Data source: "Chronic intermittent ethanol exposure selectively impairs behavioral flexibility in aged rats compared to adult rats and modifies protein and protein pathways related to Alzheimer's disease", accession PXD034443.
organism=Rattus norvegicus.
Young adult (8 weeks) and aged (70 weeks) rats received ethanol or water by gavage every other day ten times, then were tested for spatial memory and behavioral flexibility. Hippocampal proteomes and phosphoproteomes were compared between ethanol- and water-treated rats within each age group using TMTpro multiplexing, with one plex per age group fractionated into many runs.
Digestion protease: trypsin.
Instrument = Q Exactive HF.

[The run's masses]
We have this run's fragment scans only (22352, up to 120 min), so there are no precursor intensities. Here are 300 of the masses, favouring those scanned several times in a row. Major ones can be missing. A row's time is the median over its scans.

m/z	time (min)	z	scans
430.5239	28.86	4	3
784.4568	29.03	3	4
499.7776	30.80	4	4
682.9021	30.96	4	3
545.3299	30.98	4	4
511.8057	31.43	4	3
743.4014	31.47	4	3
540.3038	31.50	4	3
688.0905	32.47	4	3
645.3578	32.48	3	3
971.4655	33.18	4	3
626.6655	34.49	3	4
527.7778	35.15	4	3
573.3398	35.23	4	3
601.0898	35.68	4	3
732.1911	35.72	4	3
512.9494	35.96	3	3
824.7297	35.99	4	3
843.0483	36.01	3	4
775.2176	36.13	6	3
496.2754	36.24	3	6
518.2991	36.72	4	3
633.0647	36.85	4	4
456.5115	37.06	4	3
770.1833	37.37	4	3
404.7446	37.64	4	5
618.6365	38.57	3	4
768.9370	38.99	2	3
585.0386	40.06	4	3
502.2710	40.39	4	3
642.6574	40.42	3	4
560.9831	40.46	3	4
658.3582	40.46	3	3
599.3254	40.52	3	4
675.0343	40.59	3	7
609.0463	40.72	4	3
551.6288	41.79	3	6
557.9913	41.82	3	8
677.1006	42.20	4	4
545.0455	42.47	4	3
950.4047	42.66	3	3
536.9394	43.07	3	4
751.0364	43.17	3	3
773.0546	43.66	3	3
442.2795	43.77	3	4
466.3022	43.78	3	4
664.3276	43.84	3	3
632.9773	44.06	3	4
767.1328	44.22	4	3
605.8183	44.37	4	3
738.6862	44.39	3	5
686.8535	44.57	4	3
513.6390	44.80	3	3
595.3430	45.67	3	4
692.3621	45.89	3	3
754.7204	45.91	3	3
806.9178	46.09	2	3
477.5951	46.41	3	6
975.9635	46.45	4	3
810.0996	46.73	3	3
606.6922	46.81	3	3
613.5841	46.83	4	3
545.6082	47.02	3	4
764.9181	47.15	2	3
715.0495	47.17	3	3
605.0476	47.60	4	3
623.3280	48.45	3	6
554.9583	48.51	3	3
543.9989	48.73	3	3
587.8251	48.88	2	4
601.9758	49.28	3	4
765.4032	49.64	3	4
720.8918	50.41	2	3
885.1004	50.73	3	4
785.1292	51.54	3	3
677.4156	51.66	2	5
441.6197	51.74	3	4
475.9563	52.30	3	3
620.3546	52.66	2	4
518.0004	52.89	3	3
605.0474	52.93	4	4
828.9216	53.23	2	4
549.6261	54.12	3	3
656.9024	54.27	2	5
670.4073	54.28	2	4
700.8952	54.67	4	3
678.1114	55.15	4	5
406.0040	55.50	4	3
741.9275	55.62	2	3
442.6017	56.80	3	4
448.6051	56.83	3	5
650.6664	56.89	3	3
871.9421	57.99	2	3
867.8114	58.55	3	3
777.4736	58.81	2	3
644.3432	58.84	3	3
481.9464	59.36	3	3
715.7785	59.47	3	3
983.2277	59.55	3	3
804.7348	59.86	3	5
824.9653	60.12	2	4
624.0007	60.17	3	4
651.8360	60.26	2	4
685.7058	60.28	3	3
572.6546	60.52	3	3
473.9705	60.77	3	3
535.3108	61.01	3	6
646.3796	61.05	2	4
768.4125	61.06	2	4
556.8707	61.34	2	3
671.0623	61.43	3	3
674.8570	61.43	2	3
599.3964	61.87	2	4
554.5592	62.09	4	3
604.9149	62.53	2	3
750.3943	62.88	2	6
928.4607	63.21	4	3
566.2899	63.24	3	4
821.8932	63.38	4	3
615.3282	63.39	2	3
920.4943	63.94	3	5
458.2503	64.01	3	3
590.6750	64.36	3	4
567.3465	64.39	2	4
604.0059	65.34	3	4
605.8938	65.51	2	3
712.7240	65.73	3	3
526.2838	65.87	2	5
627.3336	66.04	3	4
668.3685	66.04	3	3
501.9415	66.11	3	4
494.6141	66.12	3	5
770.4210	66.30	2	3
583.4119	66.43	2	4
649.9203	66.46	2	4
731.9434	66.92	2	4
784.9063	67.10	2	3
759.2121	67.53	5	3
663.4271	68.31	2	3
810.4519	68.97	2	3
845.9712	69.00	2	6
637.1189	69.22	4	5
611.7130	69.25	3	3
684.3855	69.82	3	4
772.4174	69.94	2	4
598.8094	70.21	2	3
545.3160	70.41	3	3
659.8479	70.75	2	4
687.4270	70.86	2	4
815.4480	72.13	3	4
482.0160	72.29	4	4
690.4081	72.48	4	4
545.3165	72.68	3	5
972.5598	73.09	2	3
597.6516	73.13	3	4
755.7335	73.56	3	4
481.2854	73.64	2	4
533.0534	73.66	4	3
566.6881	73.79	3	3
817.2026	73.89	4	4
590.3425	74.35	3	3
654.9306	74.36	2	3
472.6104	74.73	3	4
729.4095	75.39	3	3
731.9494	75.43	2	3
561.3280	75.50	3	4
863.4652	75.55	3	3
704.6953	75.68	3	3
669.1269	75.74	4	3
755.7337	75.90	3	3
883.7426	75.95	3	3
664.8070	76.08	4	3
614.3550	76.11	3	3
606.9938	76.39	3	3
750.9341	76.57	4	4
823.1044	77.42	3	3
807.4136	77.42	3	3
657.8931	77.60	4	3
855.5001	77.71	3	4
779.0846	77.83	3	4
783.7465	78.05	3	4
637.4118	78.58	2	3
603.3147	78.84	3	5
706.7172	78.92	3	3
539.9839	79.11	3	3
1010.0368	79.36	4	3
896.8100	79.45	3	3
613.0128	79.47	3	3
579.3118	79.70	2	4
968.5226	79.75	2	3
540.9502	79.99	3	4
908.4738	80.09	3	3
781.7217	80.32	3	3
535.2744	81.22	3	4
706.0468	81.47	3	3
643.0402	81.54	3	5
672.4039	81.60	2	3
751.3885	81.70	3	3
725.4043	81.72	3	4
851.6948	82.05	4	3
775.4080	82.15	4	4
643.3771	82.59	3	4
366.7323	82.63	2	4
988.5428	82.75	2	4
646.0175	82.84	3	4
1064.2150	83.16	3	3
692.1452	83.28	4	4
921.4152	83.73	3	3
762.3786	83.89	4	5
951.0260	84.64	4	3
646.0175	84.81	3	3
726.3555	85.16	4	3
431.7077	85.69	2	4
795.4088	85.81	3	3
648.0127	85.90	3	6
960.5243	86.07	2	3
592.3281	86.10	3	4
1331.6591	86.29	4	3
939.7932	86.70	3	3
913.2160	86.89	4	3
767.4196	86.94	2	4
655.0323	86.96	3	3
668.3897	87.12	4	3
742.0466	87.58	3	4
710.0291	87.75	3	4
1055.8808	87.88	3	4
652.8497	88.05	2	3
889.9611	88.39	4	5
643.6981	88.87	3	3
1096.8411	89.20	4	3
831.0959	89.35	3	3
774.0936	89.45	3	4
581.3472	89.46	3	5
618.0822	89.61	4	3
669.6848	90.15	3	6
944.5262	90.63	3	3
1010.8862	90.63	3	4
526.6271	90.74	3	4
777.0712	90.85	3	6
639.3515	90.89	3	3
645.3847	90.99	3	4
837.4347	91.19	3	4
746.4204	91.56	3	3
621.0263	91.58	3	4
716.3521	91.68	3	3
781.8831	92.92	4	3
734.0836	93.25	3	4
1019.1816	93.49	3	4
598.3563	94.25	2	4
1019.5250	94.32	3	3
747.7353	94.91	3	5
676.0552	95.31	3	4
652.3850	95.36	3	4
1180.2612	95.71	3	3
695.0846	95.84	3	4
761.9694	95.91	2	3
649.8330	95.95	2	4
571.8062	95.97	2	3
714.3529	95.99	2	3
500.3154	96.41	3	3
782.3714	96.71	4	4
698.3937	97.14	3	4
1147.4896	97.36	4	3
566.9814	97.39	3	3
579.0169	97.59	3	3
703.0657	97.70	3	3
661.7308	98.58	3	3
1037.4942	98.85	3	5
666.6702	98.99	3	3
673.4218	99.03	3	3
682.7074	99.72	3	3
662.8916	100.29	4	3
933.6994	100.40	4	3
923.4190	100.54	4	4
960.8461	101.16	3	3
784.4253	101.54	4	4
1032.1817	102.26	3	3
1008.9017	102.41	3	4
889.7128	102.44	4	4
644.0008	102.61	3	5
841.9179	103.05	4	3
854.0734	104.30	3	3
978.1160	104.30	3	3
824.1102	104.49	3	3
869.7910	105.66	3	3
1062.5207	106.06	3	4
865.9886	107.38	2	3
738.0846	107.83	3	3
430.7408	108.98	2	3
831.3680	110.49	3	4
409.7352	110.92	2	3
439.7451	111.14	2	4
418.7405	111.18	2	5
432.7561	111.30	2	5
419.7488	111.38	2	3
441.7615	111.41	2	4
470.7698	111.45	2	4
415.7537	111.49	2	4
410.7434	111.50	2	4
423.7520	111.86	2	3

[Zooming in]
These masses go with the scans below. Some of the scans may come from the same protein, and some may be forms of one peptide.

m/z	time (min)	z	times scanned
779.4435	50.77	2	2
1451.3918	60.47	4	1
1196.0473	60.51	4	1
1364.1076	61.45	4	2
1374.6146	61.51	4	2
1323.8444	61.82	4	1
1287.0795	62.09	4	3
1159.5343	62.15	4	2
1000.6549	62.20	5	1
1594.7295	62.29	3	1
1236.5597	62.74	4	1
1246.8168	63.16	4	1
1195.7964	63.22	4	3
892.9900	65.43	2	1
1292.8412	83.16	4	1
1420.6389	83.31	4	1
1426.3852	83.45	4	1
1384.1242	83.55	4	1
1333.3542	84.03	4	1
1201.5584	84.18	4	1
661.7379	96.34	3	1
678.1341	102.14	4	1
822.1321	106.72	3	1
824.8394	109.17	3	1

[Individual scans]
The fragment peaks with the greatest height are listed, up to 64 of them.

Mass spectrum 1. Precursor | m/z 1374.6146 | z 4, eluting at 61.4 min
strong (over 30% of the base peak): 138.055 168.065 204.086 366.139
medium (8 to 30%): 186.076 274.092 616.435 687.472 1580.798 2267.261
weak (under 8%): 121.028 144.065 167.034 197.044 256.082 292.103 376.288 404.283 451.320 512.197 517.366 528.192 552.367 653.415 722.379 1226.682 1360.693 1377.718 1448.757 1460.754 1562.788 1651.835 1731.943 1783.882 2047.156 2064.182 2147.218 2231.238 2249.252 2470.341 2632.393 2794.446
Fragment assignments:
m/z 138.06: HexNAc fragment oxonium
m/z 204.09: HexNAc oxonium
m/z 168.07: HexNAc-2H2O oxonium
m/z 366.14: HexHexNAc oxonium
m/z 2267.26: Y1
m/z 186.08: HexNAc-H2O oxonium
m/z 687.47: b4
m/z 274.09: NeuAc-H2O oxonium
m/z 616.44: b3
m/z 2064.18: Y0
m/z 2470.34: Y2
m/z 144.07: HexNAc fragment oxonium
m/z 517.37: b2
m/z 404.28: b1
m/z 292.10: NeuAc oxonium
m/z 1377.72: y10
m/z 2632.39: Y3
m/z 512.20: HexHexNAcFuc oxonium
m/z 451.32: y1
m/z 1360.69: y10-NH3
m/z 552.37: y2
m/z 2794.45: Y4
m/z 528.19: Hex2HexNAc oxonium
m/z 653.42: y3
m/z 376.29: a1
m/z 1448.76: y11
Putative IDs:
  (+304.21)-VLVAPPSEEANTTK(+304.21) with an N-glycan of about 3430 Da, composition not settled, taking the precursor as the M+1 isotope peak (0.90)

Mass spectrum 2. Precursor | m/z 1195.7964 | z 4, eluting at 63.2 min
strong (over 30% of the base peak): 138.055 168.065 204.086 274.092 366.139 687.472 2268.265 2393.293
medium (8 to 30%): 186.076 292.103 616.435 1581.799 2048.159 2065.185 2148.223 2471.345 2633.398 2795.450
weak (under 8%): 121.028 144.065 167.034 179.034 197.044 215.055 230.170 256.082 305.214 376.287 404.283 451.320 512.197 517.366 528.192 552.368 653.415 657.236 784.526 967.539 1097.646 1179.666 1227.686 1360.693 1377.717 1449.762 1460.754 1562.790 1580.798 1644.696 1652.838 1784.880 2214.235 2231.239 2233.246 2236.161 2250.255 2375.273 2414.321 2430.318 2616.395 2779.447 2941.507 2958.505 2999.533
Fragment assignments: no assignments
Putative IDs: none found

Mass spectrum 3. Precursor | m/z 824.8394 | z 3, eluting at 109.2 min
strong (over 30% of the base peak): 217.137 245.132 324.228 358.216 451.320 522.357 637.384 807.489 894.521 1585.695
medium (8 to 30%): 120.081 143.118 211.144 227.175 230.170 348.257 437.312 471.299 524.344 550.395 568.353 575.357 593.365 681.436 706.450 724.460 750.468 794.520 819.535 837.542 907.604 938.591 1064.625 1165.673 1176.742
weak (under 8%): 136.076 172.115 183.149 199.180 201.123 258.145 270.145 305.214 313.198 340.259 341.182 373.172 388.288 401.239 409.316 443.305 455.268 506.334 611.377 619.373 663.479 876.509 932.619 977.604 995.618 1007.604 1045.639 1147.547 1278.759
Fragment assignments:
m/z 637.38: y3
m/z 245.13: b2
m/z 451.32: y1
m/z 522.36: y2
m/z 358.22: b3
m/z 807.49: y5
m/z 894.52: y6
m/z 217.14: a2
m/z 324.23: int ILP
m/z 794.52: b7
m/z 681.44: b6
m/z 1165.67: y9
m/z 437.31: int LILP
m/z 750.47: y4
m/z 1064.63: y8
m/z 211.14: int LP
m/z 907.60: b8
m/z 471.30: b4
m/z 1176.74: b11-H2O
m/z 568.35: b5
m/z 227.18: int LI
m/z 524.34: int PLIIS
m/z 305.21: cleaved tag
m/z 183.15: int LP-CO
m/z 199.18: int LI-CO
m/z 1278.76: y10
m/z 258.15: int GLS
m/z 611.38: int PLIISS
m/z 1007.60: y7
m/z 443.31: a4
m/z 401.24: int IISS
m/z 201.12: int IS
m/z 373.17: int SGLD
m/z 340.26: int LIL
m/z 876.51: y6-H2O
m/z 619.37: y3-H2O
Putative IDs:
  MLILPLIISSLITGLSGLDAK(+304.21) (0.99)

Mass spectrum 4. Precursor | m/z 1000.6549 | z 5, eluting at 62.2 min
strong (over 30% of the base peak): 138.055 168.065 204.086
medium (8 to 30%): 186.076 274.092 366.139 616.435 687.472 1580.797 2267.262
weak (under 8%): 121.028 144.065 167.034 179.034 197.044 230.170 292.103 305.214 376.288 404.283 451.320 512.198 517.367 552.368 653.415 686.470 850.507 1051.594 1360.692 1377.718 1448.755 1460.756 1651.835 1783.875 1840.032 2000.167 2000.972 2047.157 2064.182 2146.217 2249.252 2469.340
Fragment assignments:
m/z 138.06: HexNAc fragment oxonium
m/z 204.09: HexNAc oxonium
m/z 168.07: HexNAc-2H2O oxonium
m/z 366.14: HexHexNAc oxonium
m/z 687.47: b4
m/z 186.08: HexNAc-H2O oxonium
m/z 2267.26: Y1
m/z 616.44: b3
m/z 274.09: NeuAc-H2O oxonium
m/z 404.28: b1
m/z 517.37: b2
m/z 1377.72: y10
m/z 144.07: HexNAc fragment oxonium
m/z 2064.18: Y0
m/z 1360.69: y10-NH3
m/z 451.32: y1
m/z 552.37: y2
m/z 292.10: NeuAc oxonium
m/z 376.29: a1
m/z 305.21: cleaved tag
m/z 653.42: y3
m/z 1448.76: y11
Putative IDs:
  (+304.21)-VLVAPPSEEANTTK(+304.21), glycosylated (about 2935 Da of glycan, composition uncertain) (0.90)

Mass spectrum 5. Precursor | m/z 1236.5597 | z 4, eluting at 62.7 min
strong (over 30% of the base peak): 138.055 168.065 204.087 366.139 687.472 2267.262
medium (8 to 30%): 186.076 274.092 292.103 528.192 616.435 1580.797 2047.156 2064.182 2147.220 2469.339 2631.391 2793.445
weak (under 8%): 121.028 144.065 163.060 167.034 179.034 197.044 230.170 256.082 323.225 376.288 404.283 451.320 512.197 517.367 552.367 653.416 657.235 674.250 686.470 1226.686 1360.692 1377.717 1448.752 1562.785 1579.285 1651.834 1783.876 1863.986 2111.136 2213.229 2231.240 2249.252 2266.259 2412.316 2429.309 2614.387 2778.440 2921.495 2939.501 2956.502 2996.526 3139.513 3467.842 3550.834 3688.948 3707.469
Fragment assignments:
m/z 204.09: HexNAc oxonium
m/z 138.06: HexNAc fragment oxonium
m/z 2267.26: Y1
m/z 366.14: HexHexNAc oxonium
m/z 168.07: HexNAc-2H2O oxonium
m/z 687.47: b4
m/z 274.09: NeuAc-H2O oxonium
m/z 186.08: HexNAc-H2O oxonium
m/z 2064.18: Y0
m/z 616.44: b3
m/z 528.19: Hex2HexNAc oxonium
m/z 292.10: NeuAc oxonium
m/z 517.37: b2
m/z 144.07: HexNAc fragment oxonium
m/z 404.28: b1
m/z 2956.50: Y5
m/z 512.20: HexHexNAcFuc oxonium
m/z 451.32: y1
m/z 1377.72: y10
m/z 552.37: y2
m/z 657.24: HexHexNAcNeuAc oxonium
m/z 1360.69: y10-NH3
m/z 1226.69: b9
m/z 653.42: y3
m/z 1448.75: y11
m/z 376.29: a1
Putative IDs:
  (+304.21)-VLVAPPSEEAN(+2878.02)TTK(+304.21) via the M+1 peak (0.90)

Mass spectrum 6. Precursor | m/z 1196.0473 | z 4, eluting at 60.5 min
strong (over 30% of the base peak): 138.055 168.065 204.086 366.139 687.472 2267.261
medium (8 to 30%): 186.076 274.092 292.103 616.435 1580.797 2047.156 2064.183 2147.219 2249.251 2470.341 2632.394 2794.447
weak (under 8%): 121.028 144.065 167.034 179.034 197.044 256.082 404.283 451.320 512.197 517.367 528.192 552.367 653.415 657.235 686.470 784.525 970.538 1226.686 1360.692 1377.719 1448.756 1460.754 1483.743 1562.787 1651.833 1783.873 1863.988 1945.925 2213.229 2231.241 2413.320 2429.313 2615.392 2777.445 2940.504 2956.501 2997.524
Fragment assignments:
m/z 2267.26: Y1
m/z 138.06: HexNAc fragment oxonium
m/z 204.09: HexNAc oxonium
m/z 366.14: HexHexNAc oxonium
m/z 168.07: HexNAc-2H2O oxonium
m/z 687.47: b4
m/z 274.09: NeuAc-H2O oxonium
m/z 2470.34: Y2
m/z 186.08: HexNAc-H2O oxonium
m/z 2064.18: Y0
m/z 2632.39: Y3
m/z 616.44: b3
m/z 2794.45: Y4
m/z 292.10: NeuAc oxonium
m/z 512.20: HexHexNAcFuc oxonium
m/z 404.28: b1
m/z 517.37: b2
m/z 1377.72: y10
m/z 144.07: HexNAc fragment oxonium
m/z 2413.32: Y1+Fuc
m/z 528.19: Hex2HexNAc oxonium
m/z 1360.69: y10-NH3
m/z 2956.50: Y5
m/z 451.32: y1
m/z 552.37: y2
m/z 1226.69: b9
m/z 657.24: HexHexNAcNeuAc oxonium
m/z 653.42: y3
m/z 1448.76: y11
m/z 784.53: b5
Putative IDs:
  (+304.21)-VLVAPPSEEAN(+2715.96)TTK(+304.21) via the M+1 peak (0.90)

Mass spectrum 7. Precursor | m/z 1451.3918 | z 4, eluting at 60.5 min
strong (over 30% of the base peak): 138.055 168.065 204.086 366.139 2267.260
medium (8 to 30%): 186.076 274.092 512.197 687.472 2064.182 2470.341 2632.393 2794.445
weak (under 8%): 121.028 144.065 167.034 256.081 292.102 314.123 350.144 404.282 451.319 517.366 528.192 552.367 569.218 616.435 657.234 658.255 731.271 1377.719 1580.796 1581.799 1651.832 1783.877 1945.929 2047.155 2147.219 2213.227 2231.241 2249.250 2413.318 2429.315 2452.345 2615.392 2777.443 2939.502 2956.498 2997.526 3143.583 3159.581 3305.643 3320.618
Fragment assignments:
m/z 138.06: HexNAc fragment oxonium
m/z 204.09: HexNAc oxonium
m/z 366.14: HexHexNAc oxonium
m/z 2267.26: Y1
m/z 168.07: HexNAc-2H2O oxonium
m/z 2470.34: Y2
m/z 186.08: HexNAc-H2O oxonium
m/z 687.47: b4
m/z 274.09: NeuAc-H2O oxonium
m/z 2632.39: Y3
m/z 2794.45: Y4
m/z 512.20: HexHexNAcFuc oxonium
m/z 2064.18: Y0
m/z 616.44: b3
m/z 2413.32: Y1+Fuc
m/z 292.10: NeuAc oxonium
m/z 144.07: HexNAc fragment oxonium
m/z 528.19: Hex2HexNAc oxonium
m/z 2956.50: Y5
m/z 404.28: b1
m/z 517.37: b2
m/z 1377.72: y10
m/z 657.23: HexHexNAcNeuAc oxonium
m/z 451.32: y1
m/z 552.37: y2
Putative IDs:
  (+304.21)-VLVAPPSEEANTTK(+304.21) with an N-glycan of about 3738 Da, composition not settled (0.90)

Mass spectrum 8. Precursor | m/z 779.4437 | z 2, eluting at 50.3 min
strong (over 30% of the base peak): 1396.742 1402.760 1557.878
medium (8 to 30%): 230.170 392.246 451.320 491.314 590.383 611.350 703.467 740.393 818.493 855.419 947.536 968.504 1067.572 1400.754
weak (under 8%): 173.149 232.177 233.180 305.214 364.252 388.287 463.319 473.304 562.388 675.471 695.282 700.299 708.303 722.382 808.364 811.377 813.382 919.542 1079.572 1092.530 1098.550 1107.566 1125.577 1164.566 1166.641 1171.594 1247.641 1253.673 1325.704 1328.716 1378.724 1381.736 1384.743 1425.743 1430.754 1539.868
Fragment assignments:
m/z 1557.88: precursor
m/z 590.38: b3
m/z 818.49: b5
m/z 740.39: y3
m/z 855.42: y4
m/z 968.50: y5
m/z 491.31: b2
m/z 703.47: b4
m/z 392.25: b1
m/z 1067.57: y6
m/z 611.35: y2
m/z 947.54: b6
m/z 451.32: y1
m/z 305.21: cleaved tag
m/z 1166.64: y7
m/z 1107.57: b7
m/z 463.32: a2
m/z 562.39: a3
m/z 722.38: y3-H2O
m/z 1079.57: a7
m/z 473.30: b2-H2O
m/z 919.54: a6
m/z 675.47: a4
m/z 364.25: a1
Putative IDs:
  (+304.21)-SVVIDEC(+57.02)K(+304.21) (0.99)

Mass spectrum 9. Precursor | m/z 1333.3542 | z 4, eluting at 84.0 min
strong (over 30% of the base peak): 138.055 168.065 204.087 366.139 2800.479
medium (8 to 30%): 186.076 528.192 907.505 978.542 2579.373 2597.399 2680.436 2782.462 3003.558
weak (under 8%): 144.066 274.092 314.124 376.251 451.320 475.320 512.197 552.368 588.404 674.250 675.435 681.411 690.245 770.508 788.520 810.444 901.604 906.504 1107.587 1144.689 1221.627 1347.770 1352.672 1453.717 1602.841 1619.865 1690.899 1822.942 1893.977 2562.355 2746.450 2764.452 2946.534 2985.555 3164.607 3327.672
Fragment assignments:
m/z 204.09: HexNAc oxonium
m/z 138.06: HexNAc fragment oxonium
m/z 2800.48: Y1
m/z 366.14: HexHexNAc oxonium
m/z 168.07: HexNAc-2H2O oxonium
m/z 907.51: y5
m/z 2597.40: Y0
m/z 186.08: HexNAc-H2O oxonium
m/z 528.19: Hex2HexNAc oxonium
m/z 978.54: y6
m/z 3003.56: Y2
m/z 512.20: HexHexNAcFuc oxonium
m/z 901.60: b6
m/z 144.07: HexNAc fragment oxonium
m/z 588.40: b3
m/z 788.52: b5
m/z 1221.63: y8
m/z 451.32: y1
m/z 552.37: y2
m/z 475.32: b2
m/z 1107.59: y7
m/z 3327.67: Y4
m/z 675.44: b4
m/z 681.41: y3
m/z 1453.72: y10
m/z 1352.67: y9
m/z 376.25: b1
m/z 2946.53: Y1+Fuc
m/z 1144.69: b8
m/z 274.09: NeuAc-H2O oxonium
m/z 1690.90: b13
m/z 1602.84: b12-NH3
m/z 770.51: b5-H2O
m/z 1619.87: b12
Putative IDs:
  (+304.21)-AVISLLNETMNEAPEETK(+304.21) carrying about 2733 Da of N-glycan of unsettled composition (0.90)

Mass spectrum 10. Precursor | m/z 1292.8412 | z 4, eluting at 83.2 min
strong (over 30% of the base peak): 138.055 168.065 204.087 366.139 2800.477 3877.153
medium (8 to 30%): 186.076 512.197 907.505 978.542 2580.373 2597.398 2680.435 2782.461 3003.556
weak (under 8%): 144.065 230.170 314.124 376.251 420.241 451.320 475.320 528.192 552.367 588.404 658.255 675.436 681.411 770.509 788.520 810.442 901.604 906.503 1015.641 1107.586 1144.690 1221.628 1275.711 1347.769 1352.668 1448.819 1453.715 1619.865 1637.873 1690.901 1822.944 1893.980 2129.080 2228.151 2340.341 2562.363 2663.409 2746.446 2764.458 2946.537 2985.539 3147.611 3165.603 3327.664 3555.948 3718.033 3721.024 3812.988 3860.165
Fragment assignments:
m/z 138.06: HexNAc fragment oxonium
m/z 204.09: HexNAc oxonium
m/z 2800.48: Y1
m/z 366.14: HexHexNAc oxonium
m/z 168.07: HexNAc-2H2O oxonium
m/z 907.51: y5
m/z 2597.40: Y0
m/z 186.08: HexNAc-H2O oxonium
m/z 512.20: HexHexNAcFuc oxonium
m/z 978.54: y6
m/z 3003.56: Y2
m/z 901.60: b6
m/z 451.32: y1
m/z 588.40: b3
m/z 144.07: HexNAc fragment oxonium
m/z 3165.60: Y3
m/z 1221.63: y8
m/z 788.52: b5
m/z 528.19: Hex2HexNAc oxonium
m/z 475.32: b2
m/z 1107.59: y7
m/z 552.37: y2
m/z 681.41: y3
m/z 675.44: b4
m/z 1453.72: y10
m/z 1690.90: b13
m/z 3327.66: Y4
m/z 1352.67: y9
m/z 2946.54: Y1+Fuc
m/z 1144.69: b8
m/z 376.25: b1
m/z 2129.08: b17-H2O
m/z 770.51: b5-H2O
m/z 1619.87: b12
m/z 1015.64: b7
Putative IDs:
  (+304.21)-AVISLLNETMNEAPEETK(+304.21) with an N-glycan of about 2571 Da, composition not settled (0.90)

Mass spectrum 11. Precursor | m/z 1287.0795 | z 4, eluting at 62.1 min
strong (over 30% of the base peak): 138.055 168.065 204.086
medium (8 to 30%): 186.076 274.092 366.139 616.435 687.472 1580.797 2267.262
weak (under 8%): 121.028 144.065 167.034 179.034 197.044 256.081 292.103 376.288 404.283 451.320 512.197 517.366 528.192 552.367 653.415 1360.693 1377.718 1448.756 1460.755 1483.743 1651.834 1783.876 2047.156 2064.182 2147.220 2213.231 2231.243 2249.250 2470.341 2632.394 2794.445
Fragment assignments:
m/z 138.06: HexNAc fragment oxonium
m/z 204.09: HexNAc oxonium
m/z 168.07: HexNAc-2H2O oxonium
m/z 366.14: HexHexNAc oxonium
m/z 2267.26: Y1
m/z 687.47: b4
m/z 186.08: HexNAc-H2O oxonium
m/z 274.09: NeuAc-H2O oxonium
m/z 616.44: b3
m/z 2064.18: Y0
m/z 404.28: b1
m/z 517.37: b2
m/z 2470.34: Y2
m/z 144.07: HexNAc fragment oxonium
m/z 1377.72: y10
m/z 292.10: NeuAc oxonium
m/z 1360.69: y10-NH3
m/z 2632.39: Y3
m/z 512.20: HexHexNAcFuc oxonium
m/z 451.32: y1
m/z 552.37: y2
m/z 653.42: y3
m/z 376.29: a1
m/z 528.19: Hex2HexNAc oxonium
m/z 1448.76: y11
m/z 2794.45: Y4
Putative IDs:
  (+304.21)-VLVAPPSEEAN(+3081.09)TTK(+304.21) (0.90)

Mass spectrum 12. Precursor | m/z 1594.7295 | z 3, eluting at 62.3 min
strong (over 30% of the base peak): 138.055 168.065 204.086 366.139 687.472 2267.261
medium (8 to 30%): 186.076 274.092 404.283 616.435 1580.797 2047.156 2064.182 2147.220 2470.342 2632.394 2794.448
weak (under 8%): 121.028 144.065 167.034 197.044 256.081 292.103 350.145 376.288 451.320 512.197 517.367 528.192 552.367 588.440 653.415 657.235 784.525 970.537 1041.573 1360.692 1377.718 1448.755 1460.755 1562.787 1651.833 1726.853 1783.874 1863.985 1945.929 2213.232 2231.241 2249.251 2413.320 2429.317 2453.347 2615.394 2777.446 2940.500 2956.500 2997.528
Fragment assignments:
m/z 204.09: HexNAc oxonium
m/z 138.06: HexNAc fragment oxonium
m/z 2267.26: Y1
m/z 366.14: HexHexNAc oxonium
m/z 168.07: HexNAc-2H2O oxonium
m/z 687.47: b4
m/z 2470.34: Y2
m/z 186.08: HexNAc-H2O oxonium
m/z 274.09: NeuAc-H2O oxonium
m/z 2632.39: Y3
m/z 616.44: b3
m/z 2064.18: Y0
m/z 2794.45: Y4
m/z 404.28: b1
m/z 517.37: b2
m/z 292.10: NeuAc oxonium
m/z 512.20: HexHexNAcFuc oxonium
m/z 144.07: HexNAc fragment oxonium
m/z 1377.72: y10
m/z 2413.32: Y1+Fuc
m/z 528.19: Hex2HexNAc oxonium
m/z 451.32: y1
m/z 552.37: y2
m/z 1360.69: y10-NH3
m/z 653.42: y3
m/z 657.24: HexHexNAcNeuAc oxonium
m/z 2956.50: Y5
m/z 376.29: a1
m/z 1448.76: y11
m/z 784.53: b5
m/z 588.44: a3
Putative IDs:
  (+304.21)-VLVAPPSEEAN(+2715.96)TTK(+304.21) via the M+2 peak (0.90)

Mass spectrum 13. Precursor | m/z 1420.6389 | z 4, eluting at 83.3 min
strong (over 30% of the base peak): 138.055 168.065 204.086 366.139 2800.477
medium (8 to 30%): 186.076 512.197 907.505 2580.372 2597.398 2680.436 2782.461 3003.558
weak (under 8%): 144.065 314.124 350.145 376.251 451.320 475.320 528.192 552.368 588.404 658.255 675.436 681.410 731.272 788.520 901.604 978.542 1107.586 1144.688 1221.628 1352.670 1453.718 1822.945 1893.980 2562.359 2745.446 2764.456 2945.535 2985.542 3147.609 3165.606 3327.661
Fragment assignments:
m/z 138.06: HexNAc fragment oxonium
m/z 204.09: HexNAc oxonium
m/z 366.14: HexHexNAc oxonium
m/z 2800.48: Y1
m/z 168.07: HexNAc-2H2O oxonium
m/z 186.08: HexNAc-H2O oxonium
m/z 2597.40: Y0
m/z 907.51: y5
m/z 512.20: HexHexNAcFuc oxonium
m/z 3003.56: Y2
m/z 978.54: y6
m/z 3165.61: Y3
m/z 144.07: HexNAc fragment oxonium
m/z 901.60: b6
m/z 528.19: Hex2HexNAc oxonium
m/z 3327.66: Y4
m/z 588.40: b3
m/z 1221.63: y8
m/z 788.52: b5
m/z 552.37: y2
m/z 451.32: y1
m/z 1453.72: y10
m/z 1107.59: y7
m/z 475.32: b2
m/z 1352.67: y9
m/z 675.44: b4
m/z 681.41: y3
m/z 1144.69: b8
m/z 376.25: b1
Putative IDs:
  (+304.21)-AVISLLNETMNEAPEETK(+304.21) plus an N-glycan near 3082 Da; its composition is open (0.90)

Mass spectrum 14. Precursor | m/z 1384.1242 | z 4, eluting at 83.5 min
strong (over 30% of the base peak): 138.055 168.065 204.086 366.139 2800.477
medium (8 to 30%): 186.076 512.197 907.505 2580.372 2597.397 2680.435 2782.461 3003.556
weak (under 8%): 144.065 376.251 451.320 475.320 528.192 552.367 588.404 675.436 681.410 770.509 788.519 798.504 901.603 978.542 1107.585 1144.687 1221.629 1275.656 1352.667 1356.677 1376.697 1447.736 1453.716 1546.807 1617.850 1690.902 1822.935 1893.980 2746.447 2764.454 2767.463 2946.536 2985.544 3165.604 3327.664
Fragment assignments:
m/z 138.06: HexNAc fragment oxonium
m/z 204.09: HexNAc oxonium
m/z 366.14: HexHexNAc oxonium
m/z 2800.48: Y1
m/z 168.07: HexNAc-2H2O oxonium
m/z 186.08: HexNAc-H2O oxonium
m/z 907.51: y5
m/z 2597.40: Y0
m/z 512.20: HexHexNAcFuc oxonium
m/z 3003.56: Y2
m/z 978.54: y6
m/z 3165.60: Y3
m/z 144.07: HexNAc fragment oxonium
m/z 901.60: b6
m/z 528.19: Hex2HexNAc oxonium
m/z 451.32: y1
m/z 588.40: b3
m/z 1221.63: y8
m/z 788.52: b5
m/z 3327.66: Y4
m/z 681.41: y3
m/z 475.32: b2
m/z 552.37: y2
m/z 1453.72: y10
m/z 675.44: b4
m/z 2946.54: Y1+Fuc
m/z 1107.59: y7
m/z 1352.67: y9
m/z 1144.69: b8
m/z 376.25: b1
m/z 770.51: b5-H2O
m/z 1690.90: b13
Putative IDs:
  (+304.21)-AVISLLNETMNEAPEETK(+304.21) carrying about 2936 Da of N-glycan of unsettled composition (0.90)

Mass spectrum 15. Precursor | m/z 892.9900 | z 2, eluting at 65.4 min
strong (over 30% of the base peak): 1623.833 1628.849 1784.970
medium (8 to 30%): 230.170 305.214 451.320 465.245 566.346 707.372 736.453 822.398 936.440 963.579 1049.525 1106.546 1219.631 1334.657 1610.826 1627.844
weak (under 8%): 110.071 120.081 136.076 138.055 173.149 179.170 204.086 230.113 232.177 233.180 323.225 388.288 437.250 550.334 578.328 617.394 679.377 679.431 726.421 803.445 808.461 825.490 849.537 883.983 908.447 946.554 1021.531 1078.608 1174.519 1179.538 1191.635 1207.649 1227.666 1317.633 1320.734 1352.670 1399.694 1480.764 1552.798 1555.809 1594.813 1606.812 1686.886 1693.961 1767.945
Fragment assignments:
m/z 1784.97: precursor
m/z 451.32: y1
m/z 822.40: b4
m/z 736.45: y4
m/z 936.44: b5
m/z 1049.53: b6
m/z 1334.66: b9
m/z 963.58: y6
m/z 1106.55: b7
m/z 566.35: y2
m/z 465.25: b1
m/z 1219.63: b8
m/z 707.37: b3
m/z 305.21: cleaved tag
m/z 849.54: y5
m/z 1078.61: y7
m/z 578.33: b2
m/z 1021.53: a6
m/z 1320.73: y9
m/z 1207.65: y8
m/z 679.43: y3
m/z 883.98: precursor-H2O²⁺
m/z 437.25: a1
m/z 1191.64: a8
m/z 550.33: a2
m/z 908.45: a5
m/z 679.38: a3
m/z 946.55: y6-NH3
m/z 1317.63: b9-NH3
Putative IDs:
  (+304.21)-C(+57.02)LEDNLGIDK(+304.21) (0.99)

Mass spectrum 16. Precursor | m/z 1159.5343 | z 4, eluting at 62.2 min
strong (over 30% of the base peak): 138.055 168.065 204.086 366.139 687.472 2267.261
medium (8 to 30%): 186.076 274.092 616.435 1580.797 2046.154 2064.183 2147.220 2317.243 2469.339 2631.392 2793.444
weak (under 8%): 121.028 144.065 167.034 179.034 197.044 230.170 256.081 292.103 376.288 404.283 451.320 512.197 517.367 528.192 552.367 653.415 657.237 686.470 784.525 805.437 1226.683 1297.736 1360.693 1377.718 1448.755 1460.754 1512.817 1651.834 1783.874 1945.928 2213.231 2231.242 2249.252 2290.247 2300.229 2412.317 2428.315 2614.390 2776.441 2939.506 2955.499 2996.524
Fragment assignments:
m/z 138.06: HexNAc fragment oxonium
m/z 2267.26: Y1
m/z 204.09: HexNAc oxonium
m/z 366.14: HexHexNAc oxonium
m/z 168.07: HexNAc-2H2O oxonium
m/z 687.47: b4
m/z 186.08: HexNAc-H2O oxonium
m/z 274.09: NeuAc-H2O oxonium
m/z 2064.18: Y0
m/z 616.44: b3
m/z 404.28: b1
m/z 512.20: HexHexNAcFuc oxonium
m/z 292.10: NeuAc oxonium
m/z 517.37: b2
m/z 144.07: HexNAc fragment oxonium
m/z 1377.72: y10
m/z 528.19: Hex2HexNAc oxonium
m/z 451.32: y1
m/z 552.37: y2
m/z 1360.69: y10-NH3
m/z 1512.82: b12
m/z 653.42: y3
m/z 1226.68: b9
m/z 657.24: HexHexNAcNeuAc oxonium
m/z 1448.76: y11
m/z 376.29: a1
m/z 1297.74: b10
m/z 784.53: b5
Putative IDs:
  (+304.21)-VLVAPPSEEANTTK(+304.21) carrying about 2571 Da of N-glycan of unsettled composition (0.90)

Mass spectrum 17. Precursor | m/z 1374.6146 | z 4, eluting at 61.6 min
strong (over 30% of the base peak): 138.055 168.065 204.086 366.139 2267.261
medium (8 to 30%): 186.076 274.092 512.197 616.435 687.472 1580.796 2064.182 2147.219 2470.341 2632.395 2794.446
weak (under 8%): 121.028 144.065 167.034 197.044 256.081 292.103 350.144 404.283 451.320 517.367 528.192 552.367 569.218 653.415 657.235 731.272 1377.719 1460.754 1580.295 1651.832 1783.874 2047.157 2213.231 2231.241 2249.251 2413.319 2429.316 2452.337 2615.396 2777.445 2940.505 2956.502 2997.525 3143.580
Fragment assignments:
m/z 204.09: HexNAc oxonium
m/z 138.06: HexNAc fragment oxonium
m/z 2267.26: Y1
m/z 366.14: HexHexNAc oxonium
m/z 168.07: HexNAc-2H2O oxonium
m/z 2470.34: Y2
m/z 687.47: b4
m/z 186.08: HexNAc-H2O oxonium
m/z 2632.40: Y3
m/z 274.09: NeuAc-H2O oxonium
m/z 2794.45: Y4
m/z 2064.18: Y0
m/z 512.20: HexHexNAcFuc oxonium
m/z 616.44: b3
m/z 2413.32: Y1+Fuc
m/z 292.10: NeuAc oxonium
m/z 144.07: HexNAc fragment oxonium
m/z 404.28: b1
m/z 528.19: Hex2HexNAc oxonium
m/z 2956.50: Y5
m/z 517.37: b2
m/z 1377.72: y10
m/z 451.32: y1
m/z 657.24: HexHexNAcNeuAc oxonium
m/z 552.37: y2
m/z 653.42: y3
Putative IDs:
  (+304.21)-VLVAPPSEEANTTK(+304.21) with an N-glycan of about 3430 Da, composition not settled, taking the precursor as the M+1 isotope peak (0.90)

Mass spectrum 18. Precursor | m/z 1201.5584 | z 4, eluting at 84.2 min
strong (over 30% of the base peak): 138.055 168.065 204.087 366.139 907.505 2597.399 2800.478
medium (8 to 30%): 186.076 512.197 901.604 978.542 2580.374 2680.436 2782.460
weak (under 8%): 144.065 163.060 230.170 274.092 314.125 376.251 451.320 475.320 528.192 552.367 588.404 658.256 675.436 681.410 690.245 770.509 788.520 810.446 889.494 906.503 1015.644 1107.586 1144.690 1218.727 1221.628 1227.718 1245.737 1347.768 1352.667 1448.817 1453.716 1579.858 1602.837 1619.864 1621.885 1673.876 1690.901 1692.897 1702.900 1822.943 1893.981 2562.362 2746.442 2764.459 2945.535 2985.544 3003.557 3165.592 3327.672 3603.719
Fragment assignments:
m/z 138.06: HexNAc fragment oxonium
m/z 204.09: HexNAc oxonium
m/z 2800.48: Y1
m/z 366.14: HexHexNAc oxonium
m/z 907.51: y5
m/z 168.07: HexNAc-2H2O oxonium
m/z 2597.40: Y0
m/z 186.08: HexNAc-H2O oxonium
m/z 978.54: y6
m/z 512.20: HexHexNAcFuc oxonium
m/z 901.60: b6
m/z 588.40: b3
m/z 788.52: b5
m/z 1221.63: y8
m/z 3003.56: Y2
m/z 144.07: HexNAc fragment oxonium
m/z 552.37: y2
m/z 451.32: y1
m/z 528.19: Hex2HexNAc oxonium
m/z 1144.69: b8
m/z 675.44: b4
m/z 681.41: y3
m/z 475.32: b2
m/z 1107.59: y7
m/z 1453.72: y10
m/z 1352.67: y9
m/z 889.49: y5-H2O
m/z 3165.59: Y3
m/z 1602.84: b12-NH3
m/z 1690.90: b13
m/z 770.51: b5-H2O
m/z 376.25: b1
m/z 1673.88: b13-NH3
m/z 810.45: y4
m/z 1245.74: b9
m/z 1619.86: b12
m/z 1015.64: b7
m/z 3327.67: Y4
m/z 274.09: NeuAc-H2O oxonium
m/z 1227.72: b9-H2O
Putative IDs:
  (+304.21)-AVISLLNETMNEAPEETK(+304.21) with an N-glycan of about 2206 Da, composition not settled (0.90)

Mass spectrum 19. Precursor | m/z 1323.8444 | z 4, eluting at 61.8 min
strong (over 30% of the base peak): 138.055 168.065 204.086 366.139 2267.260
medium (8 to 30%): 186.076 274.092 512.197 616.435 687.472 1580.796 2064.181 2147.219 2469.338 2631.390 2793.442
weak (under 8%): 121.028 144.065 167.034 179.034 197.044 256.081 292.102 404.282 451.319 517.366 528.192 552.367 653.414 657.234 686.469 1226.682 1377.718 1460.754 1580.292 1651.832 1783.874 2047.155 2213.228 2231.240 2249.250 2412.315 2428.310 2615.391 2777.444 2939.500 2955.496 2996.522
Fragment assignments:
m/z 138.06: HexNAc fragment oxonium
m/z 204.09: HexNAc oxonium
m/z 2267.26: Y1
m/z 366.14: HexHexNAc oxonium
m/z 168.07: HexNAc-2H2O oxonium
m/z 687.47: b4
m/z 186.08: HexNAc-H2O oxonium
m/z 274.09: NeuAc-H2O oxonium
m/z 2064.18: Y0
m/z 512.20: HexHexNAcFuc oxonium
m/z 616.44: b3
m/z 292.10: NeuAc oxonium
m/z 144.07: HexNAc fragment oxonium
m/z 404.28: b1
m/z 528.19: Hex2HexNAc oxonium
m/z 517.37: b2
m/z 1377.72: y10
m/z 657.23: HexHexNAcNeuAc oxonium
m/z 451.32: y1
m/z 552.37: y2
m/z 653.41: y3
Putative IDs:
  (+304.21)-VLVAPPSEEANTTK(+304.21) with an N-glycan of about 3227 Da, composition not settled, taking the precursor as the M+1 isotope peak (0.90)

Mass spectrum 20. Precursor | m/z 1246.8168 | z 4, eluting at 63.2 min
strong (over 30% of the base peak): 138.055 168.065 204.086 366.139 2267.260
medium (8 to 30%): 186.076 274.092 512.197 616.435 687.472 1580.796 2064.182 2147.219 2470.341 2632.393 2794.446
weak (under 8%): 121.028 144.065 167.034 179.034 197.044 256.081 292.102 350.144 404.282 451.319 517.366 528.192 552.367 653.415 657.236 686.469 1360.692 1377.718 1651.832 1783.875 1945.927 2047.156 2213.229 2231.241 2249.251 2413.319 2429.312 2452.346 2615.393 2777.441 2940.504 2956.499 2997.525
Fragment assignments:
m/z 204.09: HexNAc oxonium
m/z 138.06: HexNAc fragment oxonium
m/z 2267.26: Y1
m/z 366.14: HexHexNAc oxonium
m/z 168.07: HexNAc-2H2O oxonium
m/z 687.47: b4
m/z 186.08: HexNAc-H2O oxonium
m/z 274.09: NeuAc-H2O oxonium
m/z 2470.34: Y2
m/z 2632.39: Y3
m/z 2064.18: Y0
m/z 2794.45: Y4
m/z 616.44: b3
m/z 512.20: HexHexNAcFuc oxonium
m/z 144.07: HexNAc fragment oxonium
m/z 292.10: NeuAc oxonium
m/z 404.28: b1
m/z 2413.32: Y1+Fuc
m/z 517.37: b2
m/z 528.19: Hex2HexNAc oxonium
m/z 1377.72: y10
m/z 2956.50: Y5
m/z 657.24: HexHexNAcNeuAc oxonium
m/z 451.32: y1
m/z 552.37: y2
m/z 1360.69: y10-NH3
m/z 653.42: y3
Putative IDs:
  (+304.21)-VLVAPPSEEAN(+2919.04)TTK(+304.21) via the M+1 peak (0.90)

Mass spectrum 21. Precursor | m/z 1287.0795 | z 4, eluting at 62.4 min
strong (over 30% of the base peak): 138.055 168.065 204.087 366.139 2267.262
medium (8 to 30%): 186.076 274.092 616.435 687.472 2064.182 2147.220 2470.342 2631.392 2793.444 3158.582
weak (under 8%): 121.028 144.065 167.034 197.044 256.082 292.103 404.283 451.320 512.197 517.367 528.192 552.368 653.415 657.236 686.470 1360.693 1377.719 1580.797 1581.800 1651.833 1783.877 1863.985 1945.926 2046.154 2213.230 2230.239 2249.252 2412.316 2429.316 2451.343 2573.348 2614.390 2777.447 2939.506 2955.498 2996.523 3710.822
Fragment assignments:
m/z 138.06: HexNAc fragment oxonium
m/z 204.09: HexNAc oxonium
m/z 2267.26: Y1
m/z 366.14: HexHexNAc oxonium
m/z 168.07: HexNAc-2H2O oxonium
m/z 687.47: b4
m/z 2470.34: Y2
m/z 186.08: HexNAc-H2O oxonium
m/z 274.09: NeuAc-H2O oxonium
m/z 2064.18: Y0
m/z 616.44: b3
m/z 512.20: HexHexNAcFuc oxonium
m/z 292.10: NeuAc oxonium
m/z 144.07: HexNAc fragment oxonium
m/z 528.19: Hex2HexNAc oxonium
m/z 404.28: b1
m/z 517.37: b2
m/z 1377.72: y10
m/z 657.24: HexHexNAcNeuAc oxonium
m/z 451.32: y1
m/z 1360.69: y10-NH3
m/z 552.37: y2
m/z 653.42: y3
Putative IDs:
  (+304.21)-VLVAPPSEEAN(+3081.09)TTK(+304.21) (0.90)

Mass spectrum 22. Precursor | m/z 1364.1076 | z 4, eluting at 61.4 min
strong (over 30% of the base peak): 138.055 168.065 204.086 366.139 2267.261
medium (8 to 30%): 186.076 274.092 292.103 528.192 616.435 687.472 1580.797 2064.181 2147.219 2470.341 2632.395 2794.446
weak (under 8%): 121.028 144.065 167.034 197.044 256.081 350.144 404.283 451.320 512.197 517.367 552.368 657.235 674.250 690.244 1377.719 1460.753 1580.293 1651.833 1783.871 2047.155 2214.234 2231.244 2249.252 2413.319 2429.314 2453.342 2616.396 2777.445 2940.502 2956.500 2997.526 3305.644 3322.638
Fragment assignments:
m/z 138.06: HexNAc fragment oxonium
m/z 204.09: HexNAc oxonium
m/z 2267.26: Y1
m/z 366.14: HexHexNAc oxonium
m/z 168.07: HexNAc-2H2O oxonium
m/z 2470.34: Y2
m/z 687.47: b4
m/z 186.08: HexNAc-H2O oxonium
m/z 274.09: NeuAc-H2O oxonium
m/z 2632.40: Y3
m/z 2794.45: Y4
m/z 2064.18: Y0
m/z 528.19: Hex2HexNAc oxonium
m/z 616.44: b3
m/z 292.10: NeuAc oxonium
m/z 512.20: HexHexNAcFuc oxonium
m/z 2413.32: Y1+Fuc
m/z 144.07: HexNAc fragment oxonium
m/z 404.28: b1
m/z 517.37: b2
m/z 2956.50: Y5
m/z 2616.40: Y2+Fuc
m/z 657.24: HexHexNAcNeuAc oxonium
m/z 1377.72: y10
m/z 451.32: y1
m/z 552.37: y2
Putative IDs:
  (+304.21)-VLVAPPSEEANTTK(+304.21) plus an N-glycan near 3389 Da; its composition is open (0.90)

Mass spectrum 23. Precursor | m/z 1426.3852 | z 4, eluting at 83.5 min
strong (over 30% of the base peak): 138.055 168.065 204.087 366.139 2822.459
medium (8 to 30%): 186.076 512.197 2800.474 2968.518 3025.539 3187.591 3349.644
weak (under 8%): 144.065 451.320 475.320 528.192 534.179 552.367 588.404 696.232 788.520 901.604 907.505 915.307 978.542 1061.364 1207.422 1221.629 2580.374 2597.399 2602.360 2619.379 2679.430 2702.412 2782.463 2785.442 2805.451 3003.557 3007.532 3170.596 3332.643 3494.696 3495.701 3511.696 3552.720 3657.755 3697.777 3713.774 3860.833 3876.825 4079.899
Fragment assignments:
m/z 138.06: HexNAc fragment oxonium
m/z 204.09: HexNAc oxonium
m/z 366.14: HexHexNAc oxonium
m/z 168.07: HexNAc-2H2O oxonium
m/z 186.08: HexNAc-H2O oxonium
m/z 2800.47: Y1
m/z 907.51: y5
m/z 144.07: HexNAc fragment oxonium
m/z 2597.40: Y0
m/z 978.54: y6
m/z 528.19: Hex2HexNAc oxonium
m/z 588.40: b3
m/z 3003.56: Y2
m/z 901.60: b6
m/z 451.32: y1
m/z 552.37: y2
m/z 475.32: b2
m/z 788.52: b5
m/z 1221.63: y8
Putative IDs:
  (+304.21)-AVISLLNETMNEAPEETK(+304.21) with an N-glycan of about 3105 Da, composition not settled (0.90)

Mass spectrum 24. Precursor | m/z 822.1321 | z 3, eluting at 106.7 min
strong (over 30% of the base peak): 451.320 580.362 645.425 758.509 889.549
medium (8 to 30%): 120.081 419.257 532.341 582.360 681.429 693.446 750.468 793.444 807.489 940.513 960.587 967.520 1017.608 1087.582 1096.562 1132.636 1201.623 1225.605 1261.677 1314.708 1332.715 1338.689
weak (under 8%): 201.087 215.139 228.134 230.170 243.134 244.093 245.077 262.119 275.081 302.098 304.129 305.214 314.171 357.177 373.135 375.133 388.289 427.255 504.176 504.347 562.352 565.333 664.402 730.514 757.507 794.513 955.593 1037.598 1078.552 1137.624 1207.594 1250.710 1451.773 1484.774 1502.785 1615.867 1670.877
Fragment assignments:
m/z 451.32: y1
m/z 793.44: b4
m/z 940.51: b5
m/z 1314.71: b8
m/z 582.36: y2
m/z 681.43: y3
m/z 120.08: immonium F
m/z 1201.62: b7
m/z 1087.58: b6
m/z 1670.88: b11
m/z 794.51: y4
m/z 565.33: b2
m/z 664.40: b3
m/z 305.21: cleaved tag
m/z 357.18: int LNE
m/z 1250.71: b8-CH4SO
m/z 1037.60: y6
m/z 1137.62: b7-CH4SO
Putative IDs:
  (+304.21)-LM(+15.99)VEFFNILNEIVMK(+304.21) (0.99)

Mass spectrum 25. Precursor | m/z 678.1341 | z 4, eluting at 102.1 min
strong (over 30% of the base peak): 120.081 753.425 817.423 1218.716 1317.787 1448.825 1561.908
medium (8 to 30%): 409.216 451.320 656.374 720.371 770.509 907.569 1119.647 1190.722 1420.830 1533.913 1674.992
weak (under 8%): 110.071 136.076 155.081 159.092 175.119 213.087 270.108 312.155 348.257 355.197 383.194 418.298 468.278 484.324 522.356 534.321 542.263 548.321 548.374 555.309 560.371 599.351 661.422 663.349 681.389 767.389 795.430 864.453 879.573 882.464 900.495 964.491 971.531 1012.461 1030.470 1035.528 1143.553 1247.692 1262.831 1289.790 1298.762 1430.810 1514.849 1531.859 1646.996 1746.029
Fragment assignments:
m/z 1448.83: b11
m/z 1317.79: b10
m/z 1561.91: b12
m/z 753.43: y7-CH4SO
m/z 120.08: immonium F
m/z 1218.72: b9
m/z 817.42: y7
m/z 907.57: b6
m/z 1119.65: b8
m/z 409.22: y7²⁺
m/z 1190.72: a9
m/z 720.37: y6
m/z 770.51: b5
m/z 1674.99: b13
m/z 656.37: y6-CH4SO
m/z 1420.83: a11
m/z 1533.91: a12
m/z 900.50: y8-CH4SO
m/z 971.53: y9-CH4SO
m/z 484.32: y4-CH4SO
m/z 1289.79: a10
m/z 964.49: y8
m/z 110.07: immonium H
m/z 879.57: a6
m/z 560.37: b3
m/z 1746.03: b14
m/z 1430.81: b11-H2O
m/z 270.11: int PGD
m/z 548.32: y4
m/z 1035.53: y9
m/z 312.16: int PDV
m/z 383.19: int PGDI
m/z 599.35: y5-CH4SO
m/z 175.12: y1
m/z 418.30: b1
m/z 1647.00: a13
m/z 542.26: int PDVVM
m/z 663.35: y5
m/z 213.09: int PD
m/z 155.08: int PG
Putative IDs:
  (+304.21)-LAAPIHPDVVMLIAFPGDILM(+15.99)R (0.99)

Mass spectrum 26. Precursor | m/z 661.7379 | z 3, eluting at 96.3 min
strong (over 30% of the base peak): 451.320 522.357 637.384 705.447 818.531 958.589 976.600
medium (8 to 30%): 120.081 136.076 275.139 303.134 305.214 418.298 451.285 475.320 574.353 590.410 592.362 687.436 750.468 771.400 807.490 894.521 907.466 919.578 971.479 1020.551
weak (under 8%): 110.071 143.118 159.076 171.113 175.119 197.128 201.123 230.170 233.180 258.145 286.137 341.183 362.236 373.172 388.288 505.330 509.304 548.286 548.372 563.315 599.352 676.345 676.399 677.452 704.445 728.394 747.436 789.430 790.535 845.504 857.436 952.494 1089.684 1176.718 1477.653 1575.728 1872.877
Against scan 3, the neutral mass is about 489.30 Da lighter. Shared peaks include scan 3's y1, y2, y3, y4, y5 and y6. Moved by the same mass: scan 3's b8 to 418.30 (b1 here).
Fragment assignments:
m/z 705.45: b4
m/z 637.38: y3
m/z 818.53: b5
m/z 451.32: y1
m/z 976.60: b7
m/z 522.36: y2
m/z 958.59: b7-H2O
m/z 592.36: b3
m/z 807.49: y5
m/z 919.58: b6
m/z 894.52: y6
m/z 687.44: b4-H2O
m/z 750.47: y4
m/z 418.30: b1
m/z 574.35: b3-H2O
m/z 305.21: cleaved tag
m/z 143.12: int GL-CO
m/z 677.45: a4
m/z 1089.68: b8
m/z 258.15: int GLS
m/z 505.33: b2
m/z 201.12: int SL
m/z 159.08: int TG
m/z 171.11: int GL
m/z 373.17: int SGLD
m/z 1176.72: b9
m/z 286.14: int GLD
m/z 790.54: a5
Putative IDs:
  (+304.21)-ISSLITGLSGLDAK(+304.21) (0.99)

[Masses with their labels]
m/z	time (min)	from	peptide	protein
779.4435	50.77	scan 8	(+304.21)-SVVIDEC(+57.02)K(+304.21)	Slc1a2
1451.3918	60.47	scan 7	(+304.21)-VLVAPPSEEANTTK(+304.21) carrying about 3738 Da of N-glycan of unsettled composition	Slc1a2
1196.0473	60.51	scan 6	(+304.21)-VLVAPPSEEAN(+2715.96)TTK(+304.21) via the M+1 peak	Slc1a2
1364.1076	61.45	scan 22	(+304.21)-VLVAPPSEEANTTK(+304.21) carrying about 3389 Da of N-glycan of unsettled composition	Slc1a2
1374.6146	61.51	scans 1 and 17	(+304.21)-VLVAPPSEEANTTK(+304.21), glycosylated (about 3430 Da of glycan, composition uncertain), taking the precursor as the M+1 isotope peak	Slc1a2
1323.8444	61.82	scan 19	(+304.21)-VLVAPPSEEANTTK(+304.21) carrying about 3227 Da of N-glycan of unsettled composition, taking the precursor as the M+1 isotope peak	Slc1a2
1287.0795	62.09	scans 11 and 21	(+304.21)-VLVAPPSEEAN(+3081.09)TTK(+304.21)	Slc1a2
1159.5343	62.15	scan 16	(+304.21)-VLVAPPSEEANTTK(+304.21) plus an N-glycan near 2571 Da; its composition is open	Slc1a2
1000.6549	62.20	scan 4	(+304.21)-VLVAPPSEEANTTK(+304.21), glycosylated (about 2935 Da of glycan, composition uncertain)	Slc1a2
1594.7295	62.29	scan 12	(+304.21)-VLVAPPSEEAN(+2715.96)TTK(+304.21) via the M+2 peak	Slc1a2
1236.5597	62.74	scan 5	(+304.21)-VLVAPPSEEAN(+2878.02)TTK(+304.21) via the M+1 peak	Slc1a2
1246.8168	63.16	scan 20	(+304.21)-VLVAPPSEEAN(+2919.04)TTK(+304.21) via the M+1 peak	Slc1a2
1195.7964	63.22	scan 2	unknown	-
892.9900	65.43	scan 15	(+304.21)-C(+57.02)LEDNLGIDK(+304.21)	Slc1a2
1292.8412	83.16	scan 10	(+304.21)-AVISLLNETMNEAPEETK(+304.21) plus an N-glycan near 2571 Da; its composition is open	Slc1a2
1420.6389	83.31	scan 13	(+304.21)-AVISLLNETMNEAPEETK(+304.21) plus an N-glycan near 3082 Da; its composition is open	Slc1a2
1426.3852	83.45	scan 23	(+304.21)-AVISLLNETMNEAPEETK(+304.21) with an N-glycan of about 3105 Da, composition not settled	Slc1a2
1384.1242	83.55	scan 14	(+304.21)-AVISLLNETMNEAPEETK(+304.21) plus an N-glycan near 2936 Da; its composition is open	Slc1a2
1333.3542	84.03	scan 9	(+304.21)-AVISLLNETMNEAPEETK(+304.21) with an N-glycan of about 2733 Da, composition not settled	Slc1a2
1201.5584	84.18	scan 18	(+304.21)-AVISLLNETMNEAPEETK(+304.21) with an N-glycan of about 2206 Da, composition not settled	Slc1a2
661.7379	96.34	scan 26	(+304.21)-ISSLITGLSGLDAK(+304.21)	Slc1a2
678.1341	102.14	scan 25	(+304.21)-LAAPIHPDVVMLIAFPGDILM(+15.99)R	Slc1a2
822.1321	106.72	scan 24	(+304.21)-LM(+15.99)VEFFNILNEIVMK(+304.21)	Slc1a2
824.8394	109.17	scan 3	MLILPLIISSLITGLSGLDAK(+304.21)	Slc1a2

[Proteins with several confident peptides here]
- Scans 1, 3, 4, 5, 6, 7, 8, 9, 10, 11, 12, 13, 14, 15, 16, 17, 18, 19, 20, 21, 22, 23, 24, 25 and 26: 8 peptides of Excitatory amino acid transporter 2 (Slc1a2, P31596). These scans cover residues 66-87, 91-111, 195-226, 264-278, 373-382 and 543-550 of its 573 residues.